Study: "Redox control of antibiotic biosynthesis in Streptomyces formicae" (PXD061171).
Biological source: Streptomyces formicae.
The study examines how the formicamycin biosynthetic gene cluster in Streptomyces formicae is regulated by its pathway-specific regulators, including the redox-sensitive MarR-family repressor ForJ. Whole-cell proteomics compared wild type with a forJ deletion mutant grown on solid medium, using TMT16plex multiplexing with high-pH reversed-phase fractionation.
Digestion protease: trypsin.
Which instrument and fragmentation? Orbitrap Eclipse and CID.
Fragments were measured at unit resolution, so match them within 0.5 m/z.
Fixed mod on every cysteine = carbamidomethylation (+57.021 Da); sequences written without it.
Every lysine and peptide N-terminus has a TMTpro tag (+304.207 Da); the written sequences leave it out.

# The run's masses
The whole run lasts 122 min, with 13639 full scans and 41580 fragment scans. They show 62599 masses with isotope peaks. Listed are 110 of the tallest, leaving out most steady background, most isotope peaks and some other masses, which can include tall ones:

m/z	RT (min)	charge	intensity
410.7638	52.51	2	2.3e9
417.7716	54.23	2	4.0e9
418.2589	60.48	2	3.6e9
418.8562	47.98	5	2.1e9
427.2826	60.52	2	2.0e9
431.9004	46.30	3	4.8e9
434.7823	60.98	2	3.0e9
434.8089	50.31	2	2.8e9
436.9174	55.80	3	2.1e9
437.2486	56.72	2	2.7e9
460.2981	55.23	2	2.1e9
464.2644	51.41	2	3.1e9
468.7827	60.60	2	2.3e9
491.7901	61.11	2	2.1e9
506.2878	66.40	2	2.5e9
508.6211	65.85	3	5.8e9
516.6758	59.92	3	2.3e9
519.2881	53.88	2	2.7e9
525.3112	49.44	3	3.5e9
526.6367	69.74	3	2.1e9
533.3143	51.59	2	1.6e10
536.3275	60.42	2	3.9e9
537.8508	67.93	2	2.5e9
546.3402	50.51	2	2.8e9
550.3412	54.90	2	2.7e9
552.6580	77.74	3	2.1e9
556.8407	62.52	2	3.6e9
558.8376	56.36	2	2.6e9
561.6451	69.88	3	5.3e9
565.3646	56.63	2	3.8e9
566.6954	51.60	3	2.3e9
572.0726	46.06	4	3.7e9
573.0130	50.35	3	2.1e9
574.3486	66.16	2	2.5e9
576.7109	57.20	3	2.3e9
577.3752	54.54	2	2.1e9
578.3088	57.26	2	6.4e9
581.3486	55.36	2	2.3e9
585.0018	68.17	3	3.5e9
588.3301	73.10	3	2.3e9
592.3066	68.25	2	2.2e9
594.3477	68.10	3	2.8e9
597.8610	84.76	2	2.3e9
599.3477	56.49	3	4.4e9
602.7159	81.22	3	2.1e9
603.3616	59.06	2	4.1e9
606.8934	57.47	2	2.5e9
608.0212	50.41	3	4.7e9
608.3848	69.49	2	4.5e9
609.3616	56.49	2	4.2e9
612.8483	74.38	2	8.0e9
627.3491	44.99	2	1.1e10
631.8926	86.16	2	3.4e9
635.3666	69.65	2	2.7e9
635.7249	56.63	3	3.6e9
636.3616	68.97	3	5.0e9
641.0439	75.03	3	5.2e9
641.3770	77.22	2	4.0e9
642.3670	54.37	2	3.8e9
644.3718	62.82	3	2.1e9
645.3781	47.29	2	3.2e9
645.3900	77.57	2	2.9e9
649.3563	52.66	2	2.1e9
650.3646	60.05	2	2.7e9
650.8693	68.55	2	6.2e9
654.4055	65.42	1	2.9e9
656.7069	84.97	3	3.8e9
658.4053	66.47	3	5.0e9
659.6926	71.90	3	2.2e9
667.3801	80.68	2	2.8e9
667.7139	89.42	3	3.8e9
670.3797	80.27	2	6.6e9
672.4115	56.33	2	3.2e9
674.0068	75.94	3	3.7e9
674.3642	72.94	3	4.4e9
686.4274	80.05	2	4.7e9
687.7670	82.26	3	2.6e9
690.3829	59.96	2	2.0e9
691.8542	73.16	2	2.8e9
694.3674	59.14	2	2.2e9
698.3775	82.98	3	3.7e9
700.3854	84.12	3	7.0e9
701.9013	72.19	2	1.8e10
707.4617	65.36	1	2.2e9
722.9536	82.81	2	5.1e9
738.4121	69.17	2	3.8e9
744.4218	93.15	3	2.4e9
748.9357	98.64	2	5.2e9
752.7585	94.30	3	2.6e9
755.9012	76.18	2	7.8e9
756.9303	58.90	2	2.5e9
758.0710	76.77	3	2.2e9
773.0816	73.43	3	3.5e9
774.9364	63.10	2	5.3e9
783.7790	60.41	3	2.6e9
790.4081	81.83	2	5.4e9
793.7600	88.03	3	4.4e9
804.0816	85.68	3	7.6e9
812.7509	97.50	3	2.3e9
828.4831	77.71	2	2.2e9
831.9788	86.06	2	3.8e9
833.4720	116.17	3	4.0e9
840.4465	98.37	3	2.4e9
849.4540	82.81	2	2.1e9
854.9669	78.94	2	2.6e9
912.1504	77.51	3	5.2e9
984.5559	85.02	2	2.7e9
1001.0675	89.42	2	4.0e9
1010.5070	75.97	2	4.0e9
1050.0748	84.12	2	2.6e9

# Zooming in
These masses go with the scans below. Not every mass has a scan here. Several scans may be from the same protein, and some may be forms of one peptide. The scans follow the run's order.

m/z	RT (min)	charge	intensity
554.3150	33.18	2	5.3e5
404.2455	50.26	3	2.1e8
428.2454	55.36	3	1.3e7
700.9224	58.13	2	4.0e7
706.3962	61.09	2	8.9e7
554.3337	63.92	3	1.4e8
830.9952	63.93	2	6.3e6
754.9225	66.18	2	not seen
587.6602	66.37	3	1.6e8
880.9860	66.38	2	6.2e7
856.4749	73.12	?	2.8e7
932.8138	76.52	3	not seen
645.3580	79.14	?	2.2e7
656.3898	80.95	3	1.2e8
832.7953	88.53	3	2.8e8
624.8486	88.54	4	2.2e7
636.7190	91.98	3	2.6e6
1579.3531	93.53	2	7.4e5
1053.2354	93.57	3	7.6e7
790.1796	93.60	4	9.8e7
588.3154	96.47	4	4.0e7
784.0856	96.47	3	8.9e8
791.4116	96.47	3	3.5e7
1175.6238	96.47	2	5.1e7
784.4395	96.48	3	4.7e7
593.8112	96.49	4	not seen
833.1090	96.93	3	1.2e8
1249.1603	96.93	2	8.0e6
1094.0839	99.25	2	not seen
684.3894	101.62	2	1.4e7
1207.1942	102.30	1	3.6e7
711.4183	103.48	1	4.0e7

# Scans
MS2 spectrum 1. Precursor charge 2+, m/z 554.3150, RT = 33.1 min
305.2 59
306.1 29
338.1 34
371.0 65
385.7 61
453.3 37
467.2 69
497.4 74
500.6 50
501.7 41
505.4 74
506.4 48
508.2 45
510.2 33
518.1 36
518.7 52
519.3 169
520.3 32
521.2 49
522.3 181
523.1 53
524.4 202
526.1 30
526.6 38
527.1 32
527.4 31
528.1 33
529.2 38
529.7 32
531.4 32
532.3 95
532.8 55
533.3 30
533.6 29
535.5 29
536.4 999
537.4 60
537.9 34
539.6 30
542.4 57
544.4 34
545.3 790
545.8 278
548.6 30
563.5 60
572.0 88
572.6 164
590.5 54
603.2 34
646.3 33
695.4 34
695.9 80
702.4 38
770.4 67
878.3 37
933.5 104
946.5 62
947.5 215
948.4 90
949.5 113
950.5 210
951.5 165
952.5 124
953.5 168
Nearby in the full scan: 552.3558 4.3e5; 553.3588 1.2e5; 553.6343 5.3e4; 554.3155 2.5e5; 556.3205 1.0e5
Peptide: TVAGHYR
Certainty: fairly high
Fragment annotation:
y2	338.1
b2	505.4
y4	532.3
precursor-H2O++	545.3
y5	603.2
y6	702.4
b5	770.4
b6	933.5

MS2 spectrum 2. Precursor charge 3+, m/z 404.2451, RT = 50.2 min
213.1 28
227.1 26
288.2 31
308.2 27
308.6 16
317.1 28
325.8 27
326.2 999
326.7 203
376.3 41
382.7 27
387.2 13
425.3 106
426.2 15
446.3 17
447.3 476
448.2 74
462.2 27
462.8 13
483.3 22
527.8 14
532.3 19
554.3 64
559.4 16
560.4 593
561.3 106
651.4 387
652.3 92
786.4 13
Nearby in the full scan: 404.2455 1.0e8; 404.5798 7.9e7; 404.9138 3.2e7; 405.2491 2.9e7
Peptide: AALPEHLR
Certainty: high
Fragment annotation:
y3++	213.1
y2	288.2
y5++	326.2
b1	376.3
y6++	382.7
y3	425.3
y3 isotope	426.2
b2	447.3
b2 isotope	448.2
b6++	462.2
y4	554.3
b3	560.4
b3 isotope	561.3
y5	651.4
y5 isotope	652.3

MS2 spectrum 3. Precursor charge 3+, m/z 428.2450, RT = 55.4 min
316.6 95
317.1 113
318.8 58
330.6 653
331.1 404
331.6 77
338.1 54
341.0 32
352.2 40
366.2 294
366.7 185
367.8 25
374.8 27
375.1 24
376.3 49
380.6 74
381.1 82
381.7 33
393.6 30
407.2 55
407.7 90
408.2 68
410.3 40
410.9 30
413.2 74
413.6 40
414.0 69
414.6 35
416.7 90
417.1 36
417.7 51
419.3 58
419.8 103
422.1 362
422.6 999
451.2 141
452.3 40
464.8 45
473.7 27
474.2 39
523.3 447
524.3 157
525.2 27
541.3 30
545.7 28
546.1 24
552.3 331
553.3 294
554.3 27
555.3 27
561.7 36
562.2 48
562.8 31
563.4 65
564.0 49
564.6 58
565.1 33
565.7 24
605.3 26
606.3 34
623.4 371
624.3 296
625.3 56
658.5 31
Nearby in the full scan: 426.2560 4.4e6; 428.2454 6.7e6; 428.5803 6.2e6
Peptide: AFHATLYR
Certainty: high
Fragment annotation:
b3++	330.6
y2	338.1
b4++	366.2
b1	376.3
y6++	381.1
b5-H2O++	407.7
b5++	416.7
precursor-H2O+++	422.6
y3	451.2
y3 isotope	452.3
b2	523.3
b2 isotope	524.3
y4	552.3
y5	623.4

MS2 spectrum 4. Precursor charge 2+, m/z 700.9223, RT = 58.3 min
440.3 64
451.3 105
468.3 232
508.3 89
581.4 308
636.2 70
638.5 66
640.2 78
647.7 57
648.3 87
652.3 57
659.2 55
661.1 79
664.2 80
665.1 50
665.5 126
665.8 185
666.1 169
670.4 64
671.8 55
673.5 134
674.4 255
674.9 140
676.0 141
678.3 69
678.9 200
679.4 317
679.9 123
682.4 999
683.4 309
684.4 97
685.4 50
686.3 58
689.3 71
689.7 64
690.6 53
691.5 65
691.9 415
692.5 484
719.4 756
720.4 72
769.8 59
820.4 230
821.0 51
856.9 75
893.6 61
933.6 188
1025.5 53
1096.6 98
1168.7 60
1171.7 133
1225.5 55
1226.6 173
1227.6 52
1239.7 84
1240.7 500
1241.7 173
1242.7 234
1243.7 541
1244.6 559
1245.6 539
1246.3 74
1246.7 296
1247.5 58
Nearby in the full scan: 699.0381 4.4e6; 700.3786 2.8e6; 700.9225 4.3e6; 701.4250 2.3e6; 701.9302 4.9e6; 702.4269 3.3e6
Peptide: YLTPNGK
Certainty: fairly high
Fragment annotation:
a1	440.3
y1	451.3
b1	468.3
y2	508.3
b2	581.4
b3	682.4
b3 isotope	683.4
precursor-H2O++	691.9
y4	719.4
y4 isotope	720.4
y5	820.4
b5	893.6
y6	933.6

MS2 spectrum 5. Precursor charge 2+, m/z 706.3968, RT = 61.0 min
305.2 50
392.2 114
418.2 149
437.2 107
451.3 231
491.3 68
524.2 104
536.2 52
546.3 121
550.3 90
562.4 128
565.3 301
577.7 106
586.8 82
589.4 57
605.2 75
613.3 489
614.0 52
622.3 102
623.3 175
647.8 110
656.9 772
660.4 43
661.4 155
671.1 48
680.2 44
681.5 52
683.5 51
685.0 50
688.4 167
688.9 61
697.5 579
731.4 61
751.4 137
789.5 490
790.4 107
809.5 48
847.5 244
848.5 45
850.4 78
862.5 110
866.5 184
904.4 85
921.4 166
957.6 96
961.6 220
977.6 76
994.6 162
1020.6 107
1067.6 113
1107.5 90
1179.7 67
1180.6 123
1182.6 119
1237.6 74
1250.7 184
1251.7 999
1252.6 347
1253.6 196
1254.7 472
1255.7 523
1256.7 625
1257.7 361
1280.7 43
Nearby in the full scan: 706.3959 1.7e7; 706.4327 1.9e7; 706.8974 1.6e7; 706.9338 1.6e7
Peptide: SVAVGEGYLGR
Certainty: high
Fragment annotation:
b1	392.2
b2	491.3
b3	562.4
y5	565.3
b4	661.4
precursor-H2O++	697.5
y7	751.4
b6	847.5
b6 isotope	848.5
y8	850.4
b7 or y9-NH3	904.4
y9	921.4
y10	1020.6
b8	1067.6
b9	1180.6
b10	1237.6

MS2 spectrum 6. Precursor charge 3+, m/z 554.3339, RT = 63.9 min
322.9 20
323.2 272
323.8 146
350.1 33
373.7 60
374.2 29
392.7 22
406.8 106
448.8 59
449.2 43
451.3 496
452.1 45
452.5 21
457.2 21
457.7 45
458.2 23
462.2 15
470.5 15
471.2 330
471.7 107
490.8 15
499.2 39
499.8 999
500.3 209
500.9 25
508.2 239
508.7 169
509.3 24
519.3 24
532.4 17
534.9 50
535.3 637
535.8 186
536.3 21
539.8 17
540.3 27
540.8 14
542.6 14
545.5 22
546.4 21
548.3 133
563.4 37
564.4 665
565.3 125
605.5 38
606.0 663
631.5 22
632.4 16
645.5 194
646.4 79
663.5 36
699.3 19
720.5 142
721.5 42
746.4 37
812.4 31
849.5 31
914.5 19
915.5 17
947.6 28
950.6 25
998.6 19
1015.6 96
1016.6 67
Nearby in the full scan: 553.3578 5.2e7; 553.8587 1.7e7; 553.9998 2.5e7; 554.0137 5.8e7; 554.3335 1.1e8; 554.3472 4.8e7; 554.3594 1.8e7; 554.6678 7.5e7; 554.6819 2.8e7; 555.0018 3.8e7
Peptide: HADALEGVIK
Certainty: high
Fragment annotation:
b5++	406.8
y1	451.3
b6++	471.2
b7++	499.8
y7-H2O++	508.2
y2	564.4
y2 isotope	565.3
b9++	606.0
y3-H2O	645.5
y3	663.5
y4	720.5
y4 isotope	721.5
b5	812.4
y5	849.5
b7	998.6
y7-H2O	1015.6
y7-H2O isotope	1016.6

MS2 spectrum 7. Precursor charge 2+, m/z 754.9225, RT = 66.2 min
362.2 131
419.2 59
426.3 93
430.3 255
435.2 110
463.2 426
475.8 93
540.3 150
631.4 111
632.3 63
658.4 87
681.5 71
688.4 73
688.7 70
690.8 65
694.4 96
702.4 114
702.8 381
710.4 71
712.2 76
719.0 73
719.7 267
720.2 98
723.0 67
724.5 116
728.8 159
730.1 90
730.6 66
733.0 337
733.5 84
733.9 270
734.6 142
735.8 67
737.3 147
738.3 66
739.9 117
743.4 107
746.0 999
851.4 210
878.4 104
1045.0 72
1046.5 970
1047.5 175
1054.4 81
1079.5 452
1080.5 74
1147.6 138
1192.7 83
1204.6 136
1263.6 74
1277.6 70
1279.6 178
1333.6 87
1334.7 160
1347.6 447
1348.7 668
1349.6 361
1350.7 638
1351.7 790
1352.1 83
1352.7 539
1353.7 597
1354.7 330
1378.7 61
Peptide: GTPAGYVELAAR
Certainty: high
Fragment annotation:
b1	362.2
y4	430.3
a2	435.2
b2	463.2
b4	631.4
y6	658.4
b5	688.4
precursor-H2O++	746.0
b6	851.4
y8	878.4
y10	1046.5
y10 isotope	1047.5
b8	1079.5
b8 isotope	1080.5
y11	1147.6
b9	1192.7
b10	1263.6
b11	1334.7

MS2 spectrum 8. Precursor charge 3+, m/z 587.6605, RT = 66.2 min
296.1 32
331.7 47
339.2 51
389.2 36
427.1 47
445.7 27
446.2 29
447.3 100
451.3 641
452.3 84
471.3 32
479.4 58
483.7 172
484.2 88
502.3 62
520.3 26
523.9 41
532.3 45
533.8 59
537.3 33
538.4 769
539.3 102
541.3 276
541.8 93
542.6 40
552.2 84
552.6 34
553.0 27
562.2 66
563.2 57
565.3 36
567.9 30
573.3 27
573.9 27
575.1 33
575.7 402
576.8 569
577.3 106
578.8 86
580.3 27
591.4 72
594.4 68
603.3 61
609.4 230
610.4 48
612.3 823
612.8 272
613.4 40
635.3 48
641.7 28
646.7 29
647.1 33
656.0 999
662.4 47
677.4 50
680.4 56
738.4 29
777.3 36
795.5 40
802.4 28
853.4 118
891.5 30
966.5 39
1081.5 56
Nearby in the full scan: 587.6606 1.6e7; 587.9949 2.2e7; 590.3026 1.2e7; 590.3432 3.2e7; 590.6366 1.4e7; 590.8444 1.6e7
Peptide: AAFGSDLDAASK
Certainty: high
Fragment annotation:
b2	447.3
y1	451.3
y1 isotope	452.3
b7++	483.7
y2-H2O	520.3
y2	538.4
y2 isotope	539.3
b8++	541.3
b9++	576.8
y3-H2O	591.4
b3	594.4
y3	609.4
y3 isotope	610.4
b10++	612.3
b11++	656.0
y4-H2O	662.4
y4	680.4
b5	738.4
y5	795.5
b6	853.4
b7	966.5
b8	1081.5

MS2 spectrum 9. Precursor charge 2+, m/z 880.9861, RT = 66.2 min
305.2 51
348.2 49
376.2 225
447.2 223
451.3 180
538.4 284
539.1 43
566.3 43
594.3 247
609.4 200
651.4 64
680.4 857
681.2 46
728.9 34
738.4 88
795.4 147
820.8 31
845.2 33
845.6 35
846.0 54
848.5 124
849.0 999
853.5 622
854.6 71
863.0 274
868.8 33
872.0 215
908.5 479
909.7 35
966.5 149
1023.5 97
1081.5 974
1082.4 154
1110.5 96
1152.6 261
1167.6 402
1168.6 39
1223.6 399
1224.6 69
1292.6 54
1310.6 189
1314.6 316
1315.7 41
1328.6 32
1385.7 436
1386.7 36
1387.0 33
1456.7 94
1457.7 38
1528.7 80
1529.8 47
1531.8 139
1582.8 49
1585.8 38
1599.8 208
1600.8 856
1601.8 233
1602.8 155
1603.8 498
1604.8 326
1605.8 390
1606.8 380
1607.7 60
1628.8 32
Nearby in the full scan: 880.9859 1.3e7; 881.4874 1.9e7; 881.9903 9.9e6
The same neutral mass as scan 8, in a different charge state and at about the same time. The peaks in common include that scan's b6, b7, b8, y1, y2, y3, y4 and y5.
Peptide: AAFGSDLDAASK
Certainty: high
Fragment annotation:
a1	348.2
b1	376.2
b2	447.2
y1	451.3
y2	538.4
a3	566.3
b3	594.3
y3	609.4
b4	651.4
y4	680.4
b5	738.4
y5	795.4
b6	853.5
b6 isotope	854.6
precursor-H2O++	872.0
y6	908.5
y6 isotope	909.7
b7	966.5
y7	1023.5
b8	1081.5
b8 isotope	1082.4
y8	1110.5
b9	1152.6
y9	1167.6
y9 isotope	1168.6
b10	1223.6
b10 isotope	1224.6
b11-H2O	1292.6
b11	1310.6
y10	1314.6
y10 isotope	1315.7
y11	1385.7
y11 isotope	1386.7

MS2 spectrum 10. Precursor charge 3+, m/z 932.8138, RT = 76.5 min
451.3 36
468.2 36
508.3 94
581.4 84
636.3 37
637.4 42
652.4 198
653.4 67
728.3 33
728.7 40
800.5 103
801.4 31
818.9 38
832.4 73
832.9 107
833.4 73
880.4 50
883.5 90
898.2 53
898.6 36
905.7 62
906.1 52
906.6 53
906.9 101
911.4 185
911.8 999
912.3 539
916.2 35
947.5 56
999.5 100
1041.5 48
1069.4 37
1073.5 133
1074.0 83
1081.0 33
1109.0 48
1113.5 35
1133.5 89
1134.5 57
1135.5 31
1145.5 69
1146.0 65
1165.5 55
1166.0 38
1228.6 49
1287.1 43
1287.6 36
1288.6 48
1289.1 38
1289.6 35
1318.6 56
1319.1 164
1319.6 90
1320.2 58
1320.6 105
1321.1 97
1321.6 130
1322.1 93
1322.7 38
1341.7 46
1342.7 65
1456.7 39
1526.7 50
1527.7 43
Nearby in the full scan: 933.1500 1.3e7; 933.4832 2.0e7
Peptide: YLAPYTGSAIGQHWM(ox)YEGK
Certainty: high
Fragment annotation:
y1	451.3
b1	468.2
y2	508.3
b2	581.4
y3	637.4
b3	652.4
b3 isotope	653.4
y9++	728.3
y4	800.5
y4 isotope	801.4
b13++	832.9
y13-H2O++	883.5
y5	947.5
y16++	1073.5
y6	1133.5
y6 isotope	1134.5
b9	1228.6
b10	1341.7
b12	1526.7
b12 isotope	1527.7

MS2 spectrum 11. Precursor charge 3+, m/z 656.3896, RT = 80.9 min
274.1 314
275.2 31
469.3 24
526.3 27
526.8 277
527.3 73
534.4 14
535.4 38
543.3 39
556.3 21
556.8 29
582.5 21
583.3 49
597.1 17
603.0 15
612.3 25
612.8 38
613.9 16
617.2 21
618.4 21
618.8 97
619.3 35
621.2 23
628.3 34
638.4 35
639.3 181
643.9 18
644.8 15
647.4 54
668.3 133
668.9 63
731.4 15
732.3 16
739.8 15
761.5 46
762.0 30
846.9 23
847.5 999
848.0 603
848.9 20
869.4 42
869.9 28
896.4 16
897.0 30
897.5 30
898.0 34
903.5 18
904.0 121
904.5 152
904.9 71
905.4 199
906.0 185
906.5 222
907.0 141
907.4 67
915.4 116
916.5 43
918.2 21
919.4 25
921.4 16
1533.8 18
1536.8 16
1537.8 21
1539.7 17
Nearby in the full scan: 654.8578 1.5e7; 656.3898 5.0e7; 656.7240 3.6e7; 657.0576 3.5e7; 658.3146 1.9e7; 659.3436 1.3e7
Peptide: SKLDLAVWGDVR
Certainty: high
Fragment annotation:
y2	274.1
b3++	469.3
b4++	526.8
b5++	583.3
b6++	618.8
b7++	668.3
y6	731.4
b8++	761.5
b10++	847.5
b11++	897.0
y8	915.4
y8 isotope	916.5

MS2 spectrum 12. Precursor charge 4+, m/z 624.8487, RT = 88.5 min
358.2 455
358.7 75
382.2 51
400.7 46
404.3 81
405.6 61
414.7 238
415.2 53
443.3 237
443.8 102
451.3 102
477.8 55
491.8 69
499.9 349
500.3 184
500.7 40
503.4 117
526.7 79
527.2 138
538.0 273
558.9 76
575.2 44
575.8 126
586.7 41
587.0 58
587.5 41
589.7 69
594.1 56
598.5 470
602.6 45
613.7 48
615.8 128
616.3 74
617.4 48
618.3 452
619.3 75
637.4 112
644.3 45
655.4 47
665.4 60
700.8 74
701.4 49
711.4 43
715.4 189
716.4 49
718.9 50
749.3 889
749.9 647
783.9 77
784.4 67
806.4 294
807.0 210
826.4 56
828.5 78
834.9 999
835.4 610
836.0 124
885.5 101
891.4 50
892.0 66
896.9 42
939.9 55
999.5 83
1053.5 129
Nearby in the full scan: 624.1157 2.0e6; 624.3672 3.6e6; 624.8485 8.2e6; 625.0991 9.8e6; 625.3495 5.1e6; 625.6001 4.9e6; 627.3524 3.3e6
Peptide: VVDPLGNPIDGLGEIDTVGRR
Certainty: high
Fragment annotation:
b4++	358.2
b1	404.3
b5++	414.7
b6++	443.3
y14+++	499.9
b2	503.4
y15+++	538.0
y11++	587.0
b3	618.3
b3 isotope	619.3
y12++	644.3
y13++	700.8
b4	715.4
b4 isotope	716.4
y14++	749.3
y15++	806.4
b5	828.5
y16++	834.9
b6	885.5
y18++	939.9
b7	999.5

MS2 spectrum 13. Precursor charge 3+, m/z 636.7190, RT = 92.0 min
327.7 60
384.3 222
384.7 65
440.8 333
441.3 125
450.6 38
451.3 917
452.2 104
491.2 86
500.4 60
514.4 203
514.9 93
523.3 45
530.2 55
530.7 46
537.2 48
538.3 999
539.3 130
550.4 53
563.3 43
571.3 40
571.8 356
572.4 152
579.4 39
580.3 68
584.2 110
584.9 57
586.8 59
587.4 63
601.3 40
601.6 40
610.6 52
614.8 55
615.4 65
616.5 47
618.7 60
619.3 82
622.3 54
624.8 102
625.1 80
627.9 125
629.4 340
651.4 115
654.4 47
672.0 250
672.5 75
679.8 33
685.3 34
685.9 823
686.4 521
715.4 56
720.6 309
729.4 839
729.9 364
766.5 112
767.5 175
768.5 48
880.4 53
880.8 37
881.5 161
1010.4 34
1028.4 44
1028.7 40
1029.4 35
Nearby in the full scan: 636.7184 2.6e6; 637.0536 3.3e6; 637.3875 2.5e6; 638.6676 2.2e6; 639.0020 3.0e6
Peptide: HVLIIFDDLSK
Certainty: high
Fragment annotation:
b3++	327.7
b5++	440.8
y1	451.3
y1 isotope	452.2
b6++	514.4
y6++	514.9
b2-H2O	523.3
y2	538.3
y2 isotope	539.3
y7++	571.3
y8-NH3++ or y8-H2O++	619.3
y8++	627.9
b8++	629.4
y3	651.4
b3	654.4
b9++	685.9
b10-H2O++	720.6
b10++	729.4
y4	766.5
b4	767.5
b4 isotope	768.5
y5	881.5

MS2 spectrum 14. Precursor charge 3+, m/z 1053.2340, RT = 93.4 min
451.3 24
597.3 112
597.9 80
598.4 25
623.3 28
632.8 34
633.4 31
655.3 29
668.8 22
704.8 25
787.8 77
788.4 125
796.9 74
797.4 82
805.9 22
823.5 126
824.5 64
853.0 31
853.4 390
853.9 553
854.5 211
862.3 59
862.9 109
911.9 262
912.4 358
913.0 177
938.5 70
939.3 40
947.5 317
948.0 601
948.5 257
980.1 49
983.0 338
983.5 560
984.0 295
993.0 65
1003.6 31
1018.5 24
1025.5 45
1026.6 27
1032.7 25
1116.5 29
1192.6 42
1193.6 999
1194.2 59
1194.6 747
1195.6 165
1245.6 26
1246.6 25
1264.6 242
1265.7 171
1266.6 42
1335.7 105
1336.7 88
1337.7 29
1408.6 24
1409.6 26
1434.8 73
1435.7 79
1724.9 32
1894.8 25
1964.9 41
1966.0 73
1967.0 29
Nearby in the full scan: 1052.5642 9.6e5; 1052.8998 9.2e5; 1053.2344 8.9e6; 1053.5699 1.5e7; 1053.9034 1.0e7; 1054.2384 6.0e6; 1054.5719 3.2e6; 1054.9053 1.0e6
Peptide: GALEEAGALEYTTIVAAPASDPAGFK
Certainty: high
Fragment annotation:
y1	451.3
y9++	597.3
y10++	632.8
y3	655.3
b13-H2O++	796.9
b13++	805.9
y5	823.5
y5 isotope	824.5
b14-H2O++	853.9
b14++	862.9
b15++	912.4
y6	938.5
y6 isotope	939.3
b16++	948.0
b17++	983.5
b8	1003.6
y7	1025.5
y7 isotope	1026.6
b9	1116.5
y9	1193.6
b10	1245.6
y10	1264.6
y10 isotope	1265.7
y11	1335.7
y11 isotope	1336.7
b11	1408.6
b11 isotope	1409.6
y12	1434.8
y12 isotope	1435.7
b17	1964.9

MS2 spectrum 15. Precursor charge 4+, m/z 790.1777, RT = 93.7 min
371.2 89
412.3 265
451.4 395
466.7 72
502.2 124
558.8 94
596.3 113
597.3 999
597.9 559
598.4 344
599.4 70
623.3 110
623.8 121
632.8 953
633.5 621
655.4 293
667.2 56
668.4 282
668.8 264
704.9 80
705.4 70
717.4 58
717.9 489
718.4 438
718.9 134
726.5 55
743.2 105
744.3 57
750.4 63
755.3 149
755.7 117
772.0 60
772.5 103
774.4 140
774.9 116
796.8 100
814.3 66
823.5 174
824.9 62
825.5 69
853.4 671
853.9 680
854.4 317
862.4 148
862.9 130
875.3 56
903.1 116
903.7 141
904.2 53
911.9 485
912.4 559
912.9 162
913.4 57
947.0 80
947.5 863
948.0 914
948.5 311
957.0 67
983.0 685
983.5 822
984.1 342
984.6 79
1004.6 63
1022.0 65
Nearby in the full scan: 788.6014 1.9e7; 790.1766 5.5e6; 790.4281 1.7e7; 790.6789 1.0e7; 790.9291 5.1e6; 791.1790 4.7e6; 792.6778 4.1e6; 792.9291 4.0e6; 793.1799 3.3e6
The same neutral mass as scan 14, in a different charge state and at about the same time. Shared peaks include scan 14's b15++, b16++, b17++, y1, y3, y5, y9++ and y10++.
Peptide: GALEEAGALEYTTIVAAPASDPAGFK
Certainty: high
Fragment annotation:
y5++	412.3
y1	451.4
y9++	597.3
y10++	632.8
y3	655.4
y11++	668.4
y12++	717.9
y4	726.5
y13++	774.4
y5	823.5
y14++	824.9
b14++	862.4
b15-H2O++	903.1
b15++	912.4
b16++	947.5
y16++	957.0
b17++	983.5

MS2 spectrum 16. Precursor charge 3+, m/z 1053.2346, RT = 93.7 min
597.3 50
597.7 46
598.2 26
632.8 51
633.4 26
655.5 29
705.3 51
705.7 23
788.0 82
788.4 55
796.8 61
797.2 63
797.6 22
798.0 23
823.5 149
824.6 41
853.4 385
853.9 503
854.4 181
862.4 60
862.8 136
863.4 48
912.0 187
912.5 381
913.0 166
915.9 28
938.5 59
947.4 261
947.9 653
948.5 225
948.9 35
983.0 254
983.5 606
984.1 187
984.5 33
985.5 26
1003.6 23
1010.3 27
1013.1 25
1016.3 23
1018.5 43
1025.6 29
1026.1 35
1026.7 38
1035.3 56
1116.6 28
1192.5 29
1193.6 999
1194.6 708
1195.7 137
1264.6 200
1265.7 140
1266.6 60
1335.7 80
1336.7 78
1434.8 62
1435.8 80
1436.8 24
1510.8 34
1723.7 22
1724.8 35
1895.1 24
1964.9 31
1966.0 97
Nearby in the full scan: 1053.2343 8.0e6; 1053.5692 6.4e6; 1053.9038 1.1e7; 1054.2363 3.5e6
The same neutral mass as scan 15, in a different charge state and at about the same time. Recurring here: that scan's b14++, b15++, b16++, y3, y5, y9++ and y10++.
Peptide: GALEEAGALEYTTIVAAPASDPAGFK
Certainty: fairly high
Fragment annotation:
y9++	597.3
y10++	632.8
y3	655.5
b13-H2O++	796.8
y5	823.5
y5 isotope	824.6
b14-H2O++	853.4
b14++	862.8
b15++	912.5
y6	938.5
b16++	947.9
b17++	983.0
b8	1003.6
y7	1025.6
b9	1116.6
y9	1193.6
y9 isotope	1194.6
y10	1264.6
y10 isotope	1265.7
y11	1335.7
y11 isotope	1336.7
y12	1434.8
b14	1723.7
y16-H2O	1895.1
b17	1964.9

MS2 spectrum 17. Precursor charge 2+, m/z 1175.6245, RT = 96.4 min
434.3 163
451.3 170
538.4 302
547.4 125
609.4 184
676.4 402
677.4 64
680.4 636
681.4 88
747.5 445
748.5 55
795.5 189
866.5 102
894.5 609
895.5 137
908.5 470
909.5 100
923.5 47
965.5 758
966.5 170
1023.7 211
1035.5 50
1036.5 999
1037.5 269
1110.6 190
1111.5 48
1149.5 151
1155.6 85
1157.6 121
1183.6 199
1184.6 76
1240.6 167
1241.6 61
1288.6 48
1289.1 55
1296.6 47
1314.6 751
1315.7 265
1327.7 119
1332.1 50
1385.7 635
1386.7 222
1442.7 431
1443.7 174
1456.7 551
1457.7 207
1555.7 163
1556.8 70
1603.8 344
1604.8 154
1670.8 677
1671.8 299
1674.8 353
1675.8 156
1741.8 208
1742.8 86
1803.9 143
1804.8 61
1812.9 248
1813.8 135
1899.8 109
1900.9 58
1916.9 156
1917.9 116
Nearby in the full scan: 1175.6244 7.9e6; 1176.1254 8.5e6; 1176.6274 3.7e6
Against scan 8, the neutral mass is about 589.27 Da heavier. The peaks in common include scan 8's y1, y2, y3, y4 and y5. Moved by the same mass: that scan's b2 to 1036.5 (b7 here), b3 to 1183.6 (b8 here), b5 to 1327.7 (b10 here), b6 to 1442.7 (b11 here), b7 to 1555.7 (b12 here).
Peptide: ELEAFAAFGSDLDAASK
Certainty: high
Fragment annotation:
b1 or y1-NH3	434.3
y1	451.3
y2	538.4
b2	547.4
y3	609.4
b3	676.4
b3 isotope	677.4
y4	680.4
y4 isotope	681.4
b4	747.5
b4 isotope	748.5
y5	795.5
a5	866.5
b5	894.5
b5 isotope	895.5
y6	908.5
y6 isotope	909.5
b6	965.5
b6 isotope	966.5
y7	1023.7
b7	1036.5
b7 isotope	1037.5
y8	1110.6
y8 isotope	1111.5
y9-H2O	1149.5
a8	1155.6
b8	1183.6
b8 isotope	1184.6
b9	1240.6
b9 isotope	1241.6
y10-H2O	1296.6
y10	1314.6
y10 isotope	1315.7
b10	1327.7
y11	1385.7
y11 isotope	1386.7
b11	1442.7
b11 isotope	1443.7
y12	1456.7
y12 isotope	1457.7
b12	1555.7
b12 isotope	1556.8
y13	1603.8
y13 isotope	1604.8
b13	1670.8
b13 isotope	1671.8
y14	1674.8
y14 isotope	1675.8
b14	1741.8
b14 isotope	1742.8
y15	1803.9
y15 isotope	1804.8
b15	1812.9
b15 isotope	1813.8
b16	1899.8
b16 isotope	1900.9
y16	1916.9
y16 isotope	1917.9

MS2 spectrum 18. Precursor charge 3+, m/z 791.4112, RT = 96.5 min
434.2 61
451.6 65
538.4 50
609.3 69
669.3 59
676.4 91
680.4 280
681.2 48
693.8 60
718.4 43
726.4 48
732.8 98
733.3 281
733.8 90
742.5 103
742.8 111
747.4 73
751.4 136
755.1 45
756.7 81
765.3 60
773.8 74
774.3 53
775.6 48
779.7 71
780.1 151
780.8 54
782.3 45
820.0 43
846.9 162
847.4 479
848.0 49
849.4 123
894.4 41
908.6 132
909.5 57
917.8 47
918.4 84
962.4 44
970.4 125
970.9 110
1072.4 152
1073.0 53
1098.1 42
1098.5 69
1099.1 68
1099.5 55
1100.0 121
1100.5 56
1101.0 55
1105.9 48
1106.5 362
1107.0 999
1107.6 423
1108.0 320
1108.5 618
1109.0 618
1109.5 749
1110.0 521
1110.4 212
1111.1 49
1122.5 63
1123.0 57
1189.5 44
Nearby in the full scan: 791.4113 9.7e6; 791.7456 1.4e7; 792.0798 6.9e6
Peptide: ELEAFAAFGSDLDAASK with a sodium ion in place of a proton (+21.982 Da); the site is not settled
Certainty: low
Fragment annotation:
b1	434.2
y2	538.4
y3	609.3
b3	676.4
y4	680.4
y4 isotope	681.2
b11++	733.3
b4	747.4
b13++	846.9
y14++	849.4
b5	894.4
y6	908.6
y6 isotope	909.5
b15++	918.4
y16++	970.4
y9	1189.5

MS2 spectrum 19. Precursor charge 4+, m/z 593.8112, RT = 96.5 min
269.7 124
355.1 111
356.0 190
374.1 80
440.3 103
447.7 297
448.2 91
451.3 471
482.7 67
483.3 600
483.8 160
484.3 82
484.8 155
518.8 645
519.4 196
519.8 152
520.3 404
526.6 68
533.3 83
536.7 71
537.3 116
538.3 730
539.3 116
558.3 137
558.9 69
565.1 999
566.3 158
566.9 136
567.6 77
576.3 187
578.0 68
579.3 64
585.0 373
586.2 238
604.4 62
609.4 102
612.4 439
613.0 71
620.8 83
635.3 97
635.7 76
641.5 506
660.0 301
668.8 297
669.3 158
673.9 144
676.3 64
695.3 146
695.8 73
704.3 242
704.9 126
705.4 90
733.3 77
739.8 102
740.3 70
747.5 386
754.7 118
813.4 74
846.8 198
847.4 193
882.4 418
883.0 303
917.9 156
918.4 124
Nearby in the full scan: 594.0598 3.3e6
Against scan 17, the neutral mass is about 21.98 Da heavier. The peaks in common include that scan's b3, b4, y1, y2 and y3.
Peptide: ELEAFAAFGSDLDAASK, carrying a sodium ion in place of a proton (+21.982 Da) at an undetermined site
Certainty: fairly high
Fragment annotation:
y2++	269.7
y1	451.3
a2	519.4
y2	538.3
y2 isotope	539.3
y8++	566.9
y3	609.4
b9++	620.8
y10++	668.8
b3	676.3
y11++	704.3
y12++	739.8
b4	747.5
y13++	813.4
b13++	846.8
b14++	882.4
b15++	917.9

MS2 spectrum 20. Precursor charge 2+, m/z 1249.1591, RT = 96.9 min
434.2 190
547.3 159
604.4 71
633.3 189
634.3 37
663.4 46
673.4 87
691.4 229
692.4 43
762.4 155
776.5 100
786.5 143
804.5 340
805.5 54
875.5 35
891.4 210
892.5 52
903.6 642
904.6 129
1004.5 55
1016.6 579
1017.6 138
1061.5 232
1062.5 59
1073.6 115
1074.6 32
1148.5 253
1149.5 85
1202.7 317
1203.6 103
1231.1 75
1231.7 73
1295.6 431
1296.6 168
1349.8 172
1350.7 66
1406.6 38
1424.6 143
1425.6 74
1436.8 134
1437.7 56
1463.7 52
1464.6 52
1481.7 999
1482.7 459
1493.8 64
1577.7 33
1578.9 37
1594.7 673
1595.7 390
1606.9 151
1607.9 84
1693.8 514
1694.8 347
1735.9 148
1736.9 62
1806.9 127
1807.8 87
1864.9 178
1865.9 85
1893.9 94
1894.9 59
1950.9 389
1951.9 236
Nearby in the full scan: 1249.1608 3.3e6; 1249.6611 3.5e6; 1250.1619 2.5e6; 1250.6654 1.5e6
Peptide: EIGSIVLGEFSGIEEGQSVSR
Certainty: high
Fragment annotation:
b1	434.2
b2	547.3
b3	604.4
y6	633.3
y6 isotope	634.3
a4	663.4
b4-H2O	673.4
b4	691.4
b4 isotope	692.4
y7	762.4
a5	776.5
b5-H2O	786.5
b5	804.5
b5 isotope	805.5
a6	875.5
y8	891.4
y8 isotope	892.5
b6	903.6
b6 isotope	904.6
y9	1004.5
b7	1016.6
b7 isotope	1017.6
y10	1061.5
y10 isotope	1062.5
b8	1073.6
b8 isotope	1074.6
y11	1148.5
y11 isotope	1149.5
b9	1202.7
b9 isotope	1203.6
y12	1295.6
y12 isotope	1296.6
b10	1349.8
b10 isotope	1350.7
y13-H2O	1406.6
y13	1424.6
y13 isotope	1425.6
b11	1436.8
b11 isotope	1437.7
y14-H2O	1463.7
y14	1481.7
y14 isotope	1482.7
b12	1493.8
y15-NH3	1577.7
a13	1578.9
y15	1594.7
y15 isotope	1595.7
b13	1606.9
b13 isotope	1607.9
y16	1693.8
y16 isotope	1694.8
b14	1735.9
b14 isotope	1736.9
y17	1806.9
y17 isotope	1807.8
b15	1864.9
b15 isotope	1865.9
y18	1893.9
y18 isotope	1894.9
y19	1950.9
y19 isotope	1951.9

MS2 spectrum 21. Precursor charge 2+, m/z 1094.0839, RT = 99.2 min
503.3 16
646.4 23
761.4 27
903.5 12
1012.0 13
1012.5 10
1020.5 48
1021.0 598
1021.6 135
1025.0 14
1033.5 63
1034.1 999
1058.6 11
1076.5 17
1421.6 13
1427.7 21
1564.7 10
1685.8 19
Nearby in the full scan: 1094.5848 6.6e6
Peptide: none found

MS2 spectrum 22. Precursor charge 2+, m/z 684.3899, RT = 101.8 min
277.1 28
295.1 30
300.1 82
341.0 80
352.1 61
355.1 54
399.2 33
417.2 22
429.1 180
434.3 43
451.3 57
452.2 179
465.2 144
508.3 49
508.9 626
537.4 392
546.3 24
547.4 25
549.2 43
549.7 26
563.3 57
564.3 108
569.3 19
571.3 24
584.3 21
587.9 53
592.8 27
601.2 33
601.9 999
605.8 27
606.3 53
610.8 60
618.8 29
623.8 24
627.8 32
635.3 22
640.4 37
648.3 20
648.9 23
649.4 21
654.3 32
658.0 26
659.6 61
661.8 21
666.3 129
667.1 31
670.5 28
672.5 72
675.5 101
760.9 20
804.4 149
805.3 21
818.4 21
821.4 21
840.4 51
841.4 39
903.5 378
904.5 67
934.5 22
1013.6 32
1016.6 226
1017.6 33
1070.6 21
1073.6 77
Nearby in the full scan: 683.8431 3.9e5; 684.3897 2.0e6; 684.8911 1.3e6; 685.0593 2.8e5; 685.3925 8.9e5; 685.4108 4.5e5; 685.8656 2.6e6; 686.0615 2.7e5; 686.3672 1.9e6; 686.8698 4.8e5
Against scan 20, the neutral mass is about 1129.54 Da lighter. Recurring here: scan 20's b1, b2, b5, b6, b7 and b8. Moved by the same mass: scan 20's y13 to 295.1 (y2 here), y14 to 352.1 (y3 here), y15 to 465.2 (y4 here), y16 to 564.3 (y5 here), y19 to 821.4 (y8 here).
Peptide: EIGSIVLGEF
Certainty: high
Fragment annotation:
y2-H2O	277.1
y2	295.1
y3	352.1
b1	434.3
y4	465.2
y5-H2O	546.3
b2	547.4
y5	564.3
precursor-H2O++	675.5
b5	804.4
b5 isotope	805.3
y8	821.4
b6	903.5
b6 isotope	904.5
y9	934.5
b7	1016.6
b7 isotope	1017.6
b8	1073.6

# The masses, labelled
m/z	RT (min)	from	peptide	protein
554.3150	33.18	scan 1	TVAGHYR	HTH gntR-type domain-containing protein (A0A291Q943)
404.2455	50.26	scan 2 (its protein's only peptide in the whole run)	AALPEHLR	Putative restriction endonuclease domain-containing protein (A0A291QC17) (rests on one peptide)
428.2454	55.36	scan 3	AFHATLYR	HTH gntR-type domain-containing protein (A0A291Q943)
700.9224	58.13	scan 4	YLTPNGK	Pyruvate oxidase [ubiquinone, cytochrome] (A0A291QIY2)
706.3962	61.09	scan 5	SVAVGEGYLGR	atpA
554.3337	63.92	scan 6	HADALEGVIK	Pyruvate oxidase [ubiquinone, cytochrome] (A0A291QIY2)
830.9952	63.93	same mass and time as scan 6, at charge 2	HADALEGVIK	Pyruvate oxidase [ubiquinone, cytochrome] (A0A291QIY2)
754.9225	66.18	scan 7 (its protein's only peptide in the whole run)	GTPAGYVELAAR	N-acetyltransferase domain-containing protein (A0A291QIM7) (rests on one peptide)
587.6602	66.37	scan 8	AAFGSDLDAASK	atpA
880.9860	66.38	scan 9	AAFGSDLDAASK	atpA
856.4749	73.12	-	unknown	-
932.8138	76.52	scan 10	YLAPYTGSAIGQHWM(ox)YEGK	atpA
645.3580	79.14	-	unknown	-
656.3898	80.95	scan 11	SKLDLAVWGDVR	Pyruvate oxidase [ubiquinone, cytochrome] (A0A291QIY2)
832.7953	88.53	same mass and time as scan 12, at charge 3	VVDPLGNPIDGLGEIDTVGRR	atpA
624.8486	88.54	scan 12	VVDPLGNPIDGLGEIDTVGRR	atpA
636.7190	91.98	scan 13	HVLIIFDDLSK	atpA
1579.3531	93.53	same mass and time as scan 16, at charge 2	GALEEAGALEYTTIVAAPASDPAGFK	atpA
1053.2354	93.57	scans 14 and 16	GALEEAGALEYTTIVAAPASDPAGFK	atpA
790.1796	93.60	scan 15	GALEEAGALEYTTIVAAPASDPAGFK	atpA
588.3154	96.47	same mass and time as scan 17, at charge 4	ELEAFAAFGSDLDAASK	atpA
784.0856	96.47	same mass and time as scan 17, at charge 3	ELEAFAAFGSDLDAASK	atpA
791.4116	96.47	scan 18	ELEAFAAFGSDLDAASK, carrying a sodium ion in place of a proton (+21.982 Da) at an undetermined site (only a guess)	atpA, if the peptide is right
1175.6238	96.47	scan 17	ELEAFAAFGSDLDAASK	atpA
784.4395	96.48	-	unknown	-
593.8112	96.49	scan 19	ELEAFAAFGSDLDAASK plus a sodium ion in place of a proton (+21.982 Da), site not determined	atpA
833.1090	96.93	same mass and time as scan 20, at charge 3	EIGSIVLGEFSGIEEGQSVSR	atpA
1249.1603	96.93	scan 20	EIGSIVLGEFSGIEEGQSVSR	atpA
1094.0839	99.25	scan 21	unknown	-
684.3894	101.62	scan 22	EIGSIVLGEF	atpA
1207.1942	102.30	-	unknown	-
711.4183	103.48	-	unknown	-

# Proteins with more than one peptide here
- Scans 1 and 3: 2 peptides of HTH gntR-type domain-containing protein (KY5_2987, A0A291Q943). These scans cover residues 80-86 and 146-153 of its 237 residues.
- Scans 4, 6 and 11: 3 peptides of Pyruvate oxidase [ubiquinone, cytochrome] (KY5_6387, A0A291QIY2). These scans cover residues 303-314, 340-349 and 394-400 of its 580 residues.
- Scans 5, 8, 9, 10, 12, 13, 14, 15, 16, 17, 19, 20 and 22: 9 peptides of ATP synthase subunit alpha (atpA, A0A291QG55). These scans cover residues 74-94, 100-131, 222-277 and 403-419 of its 530 residues. Scan 18 may belong here too.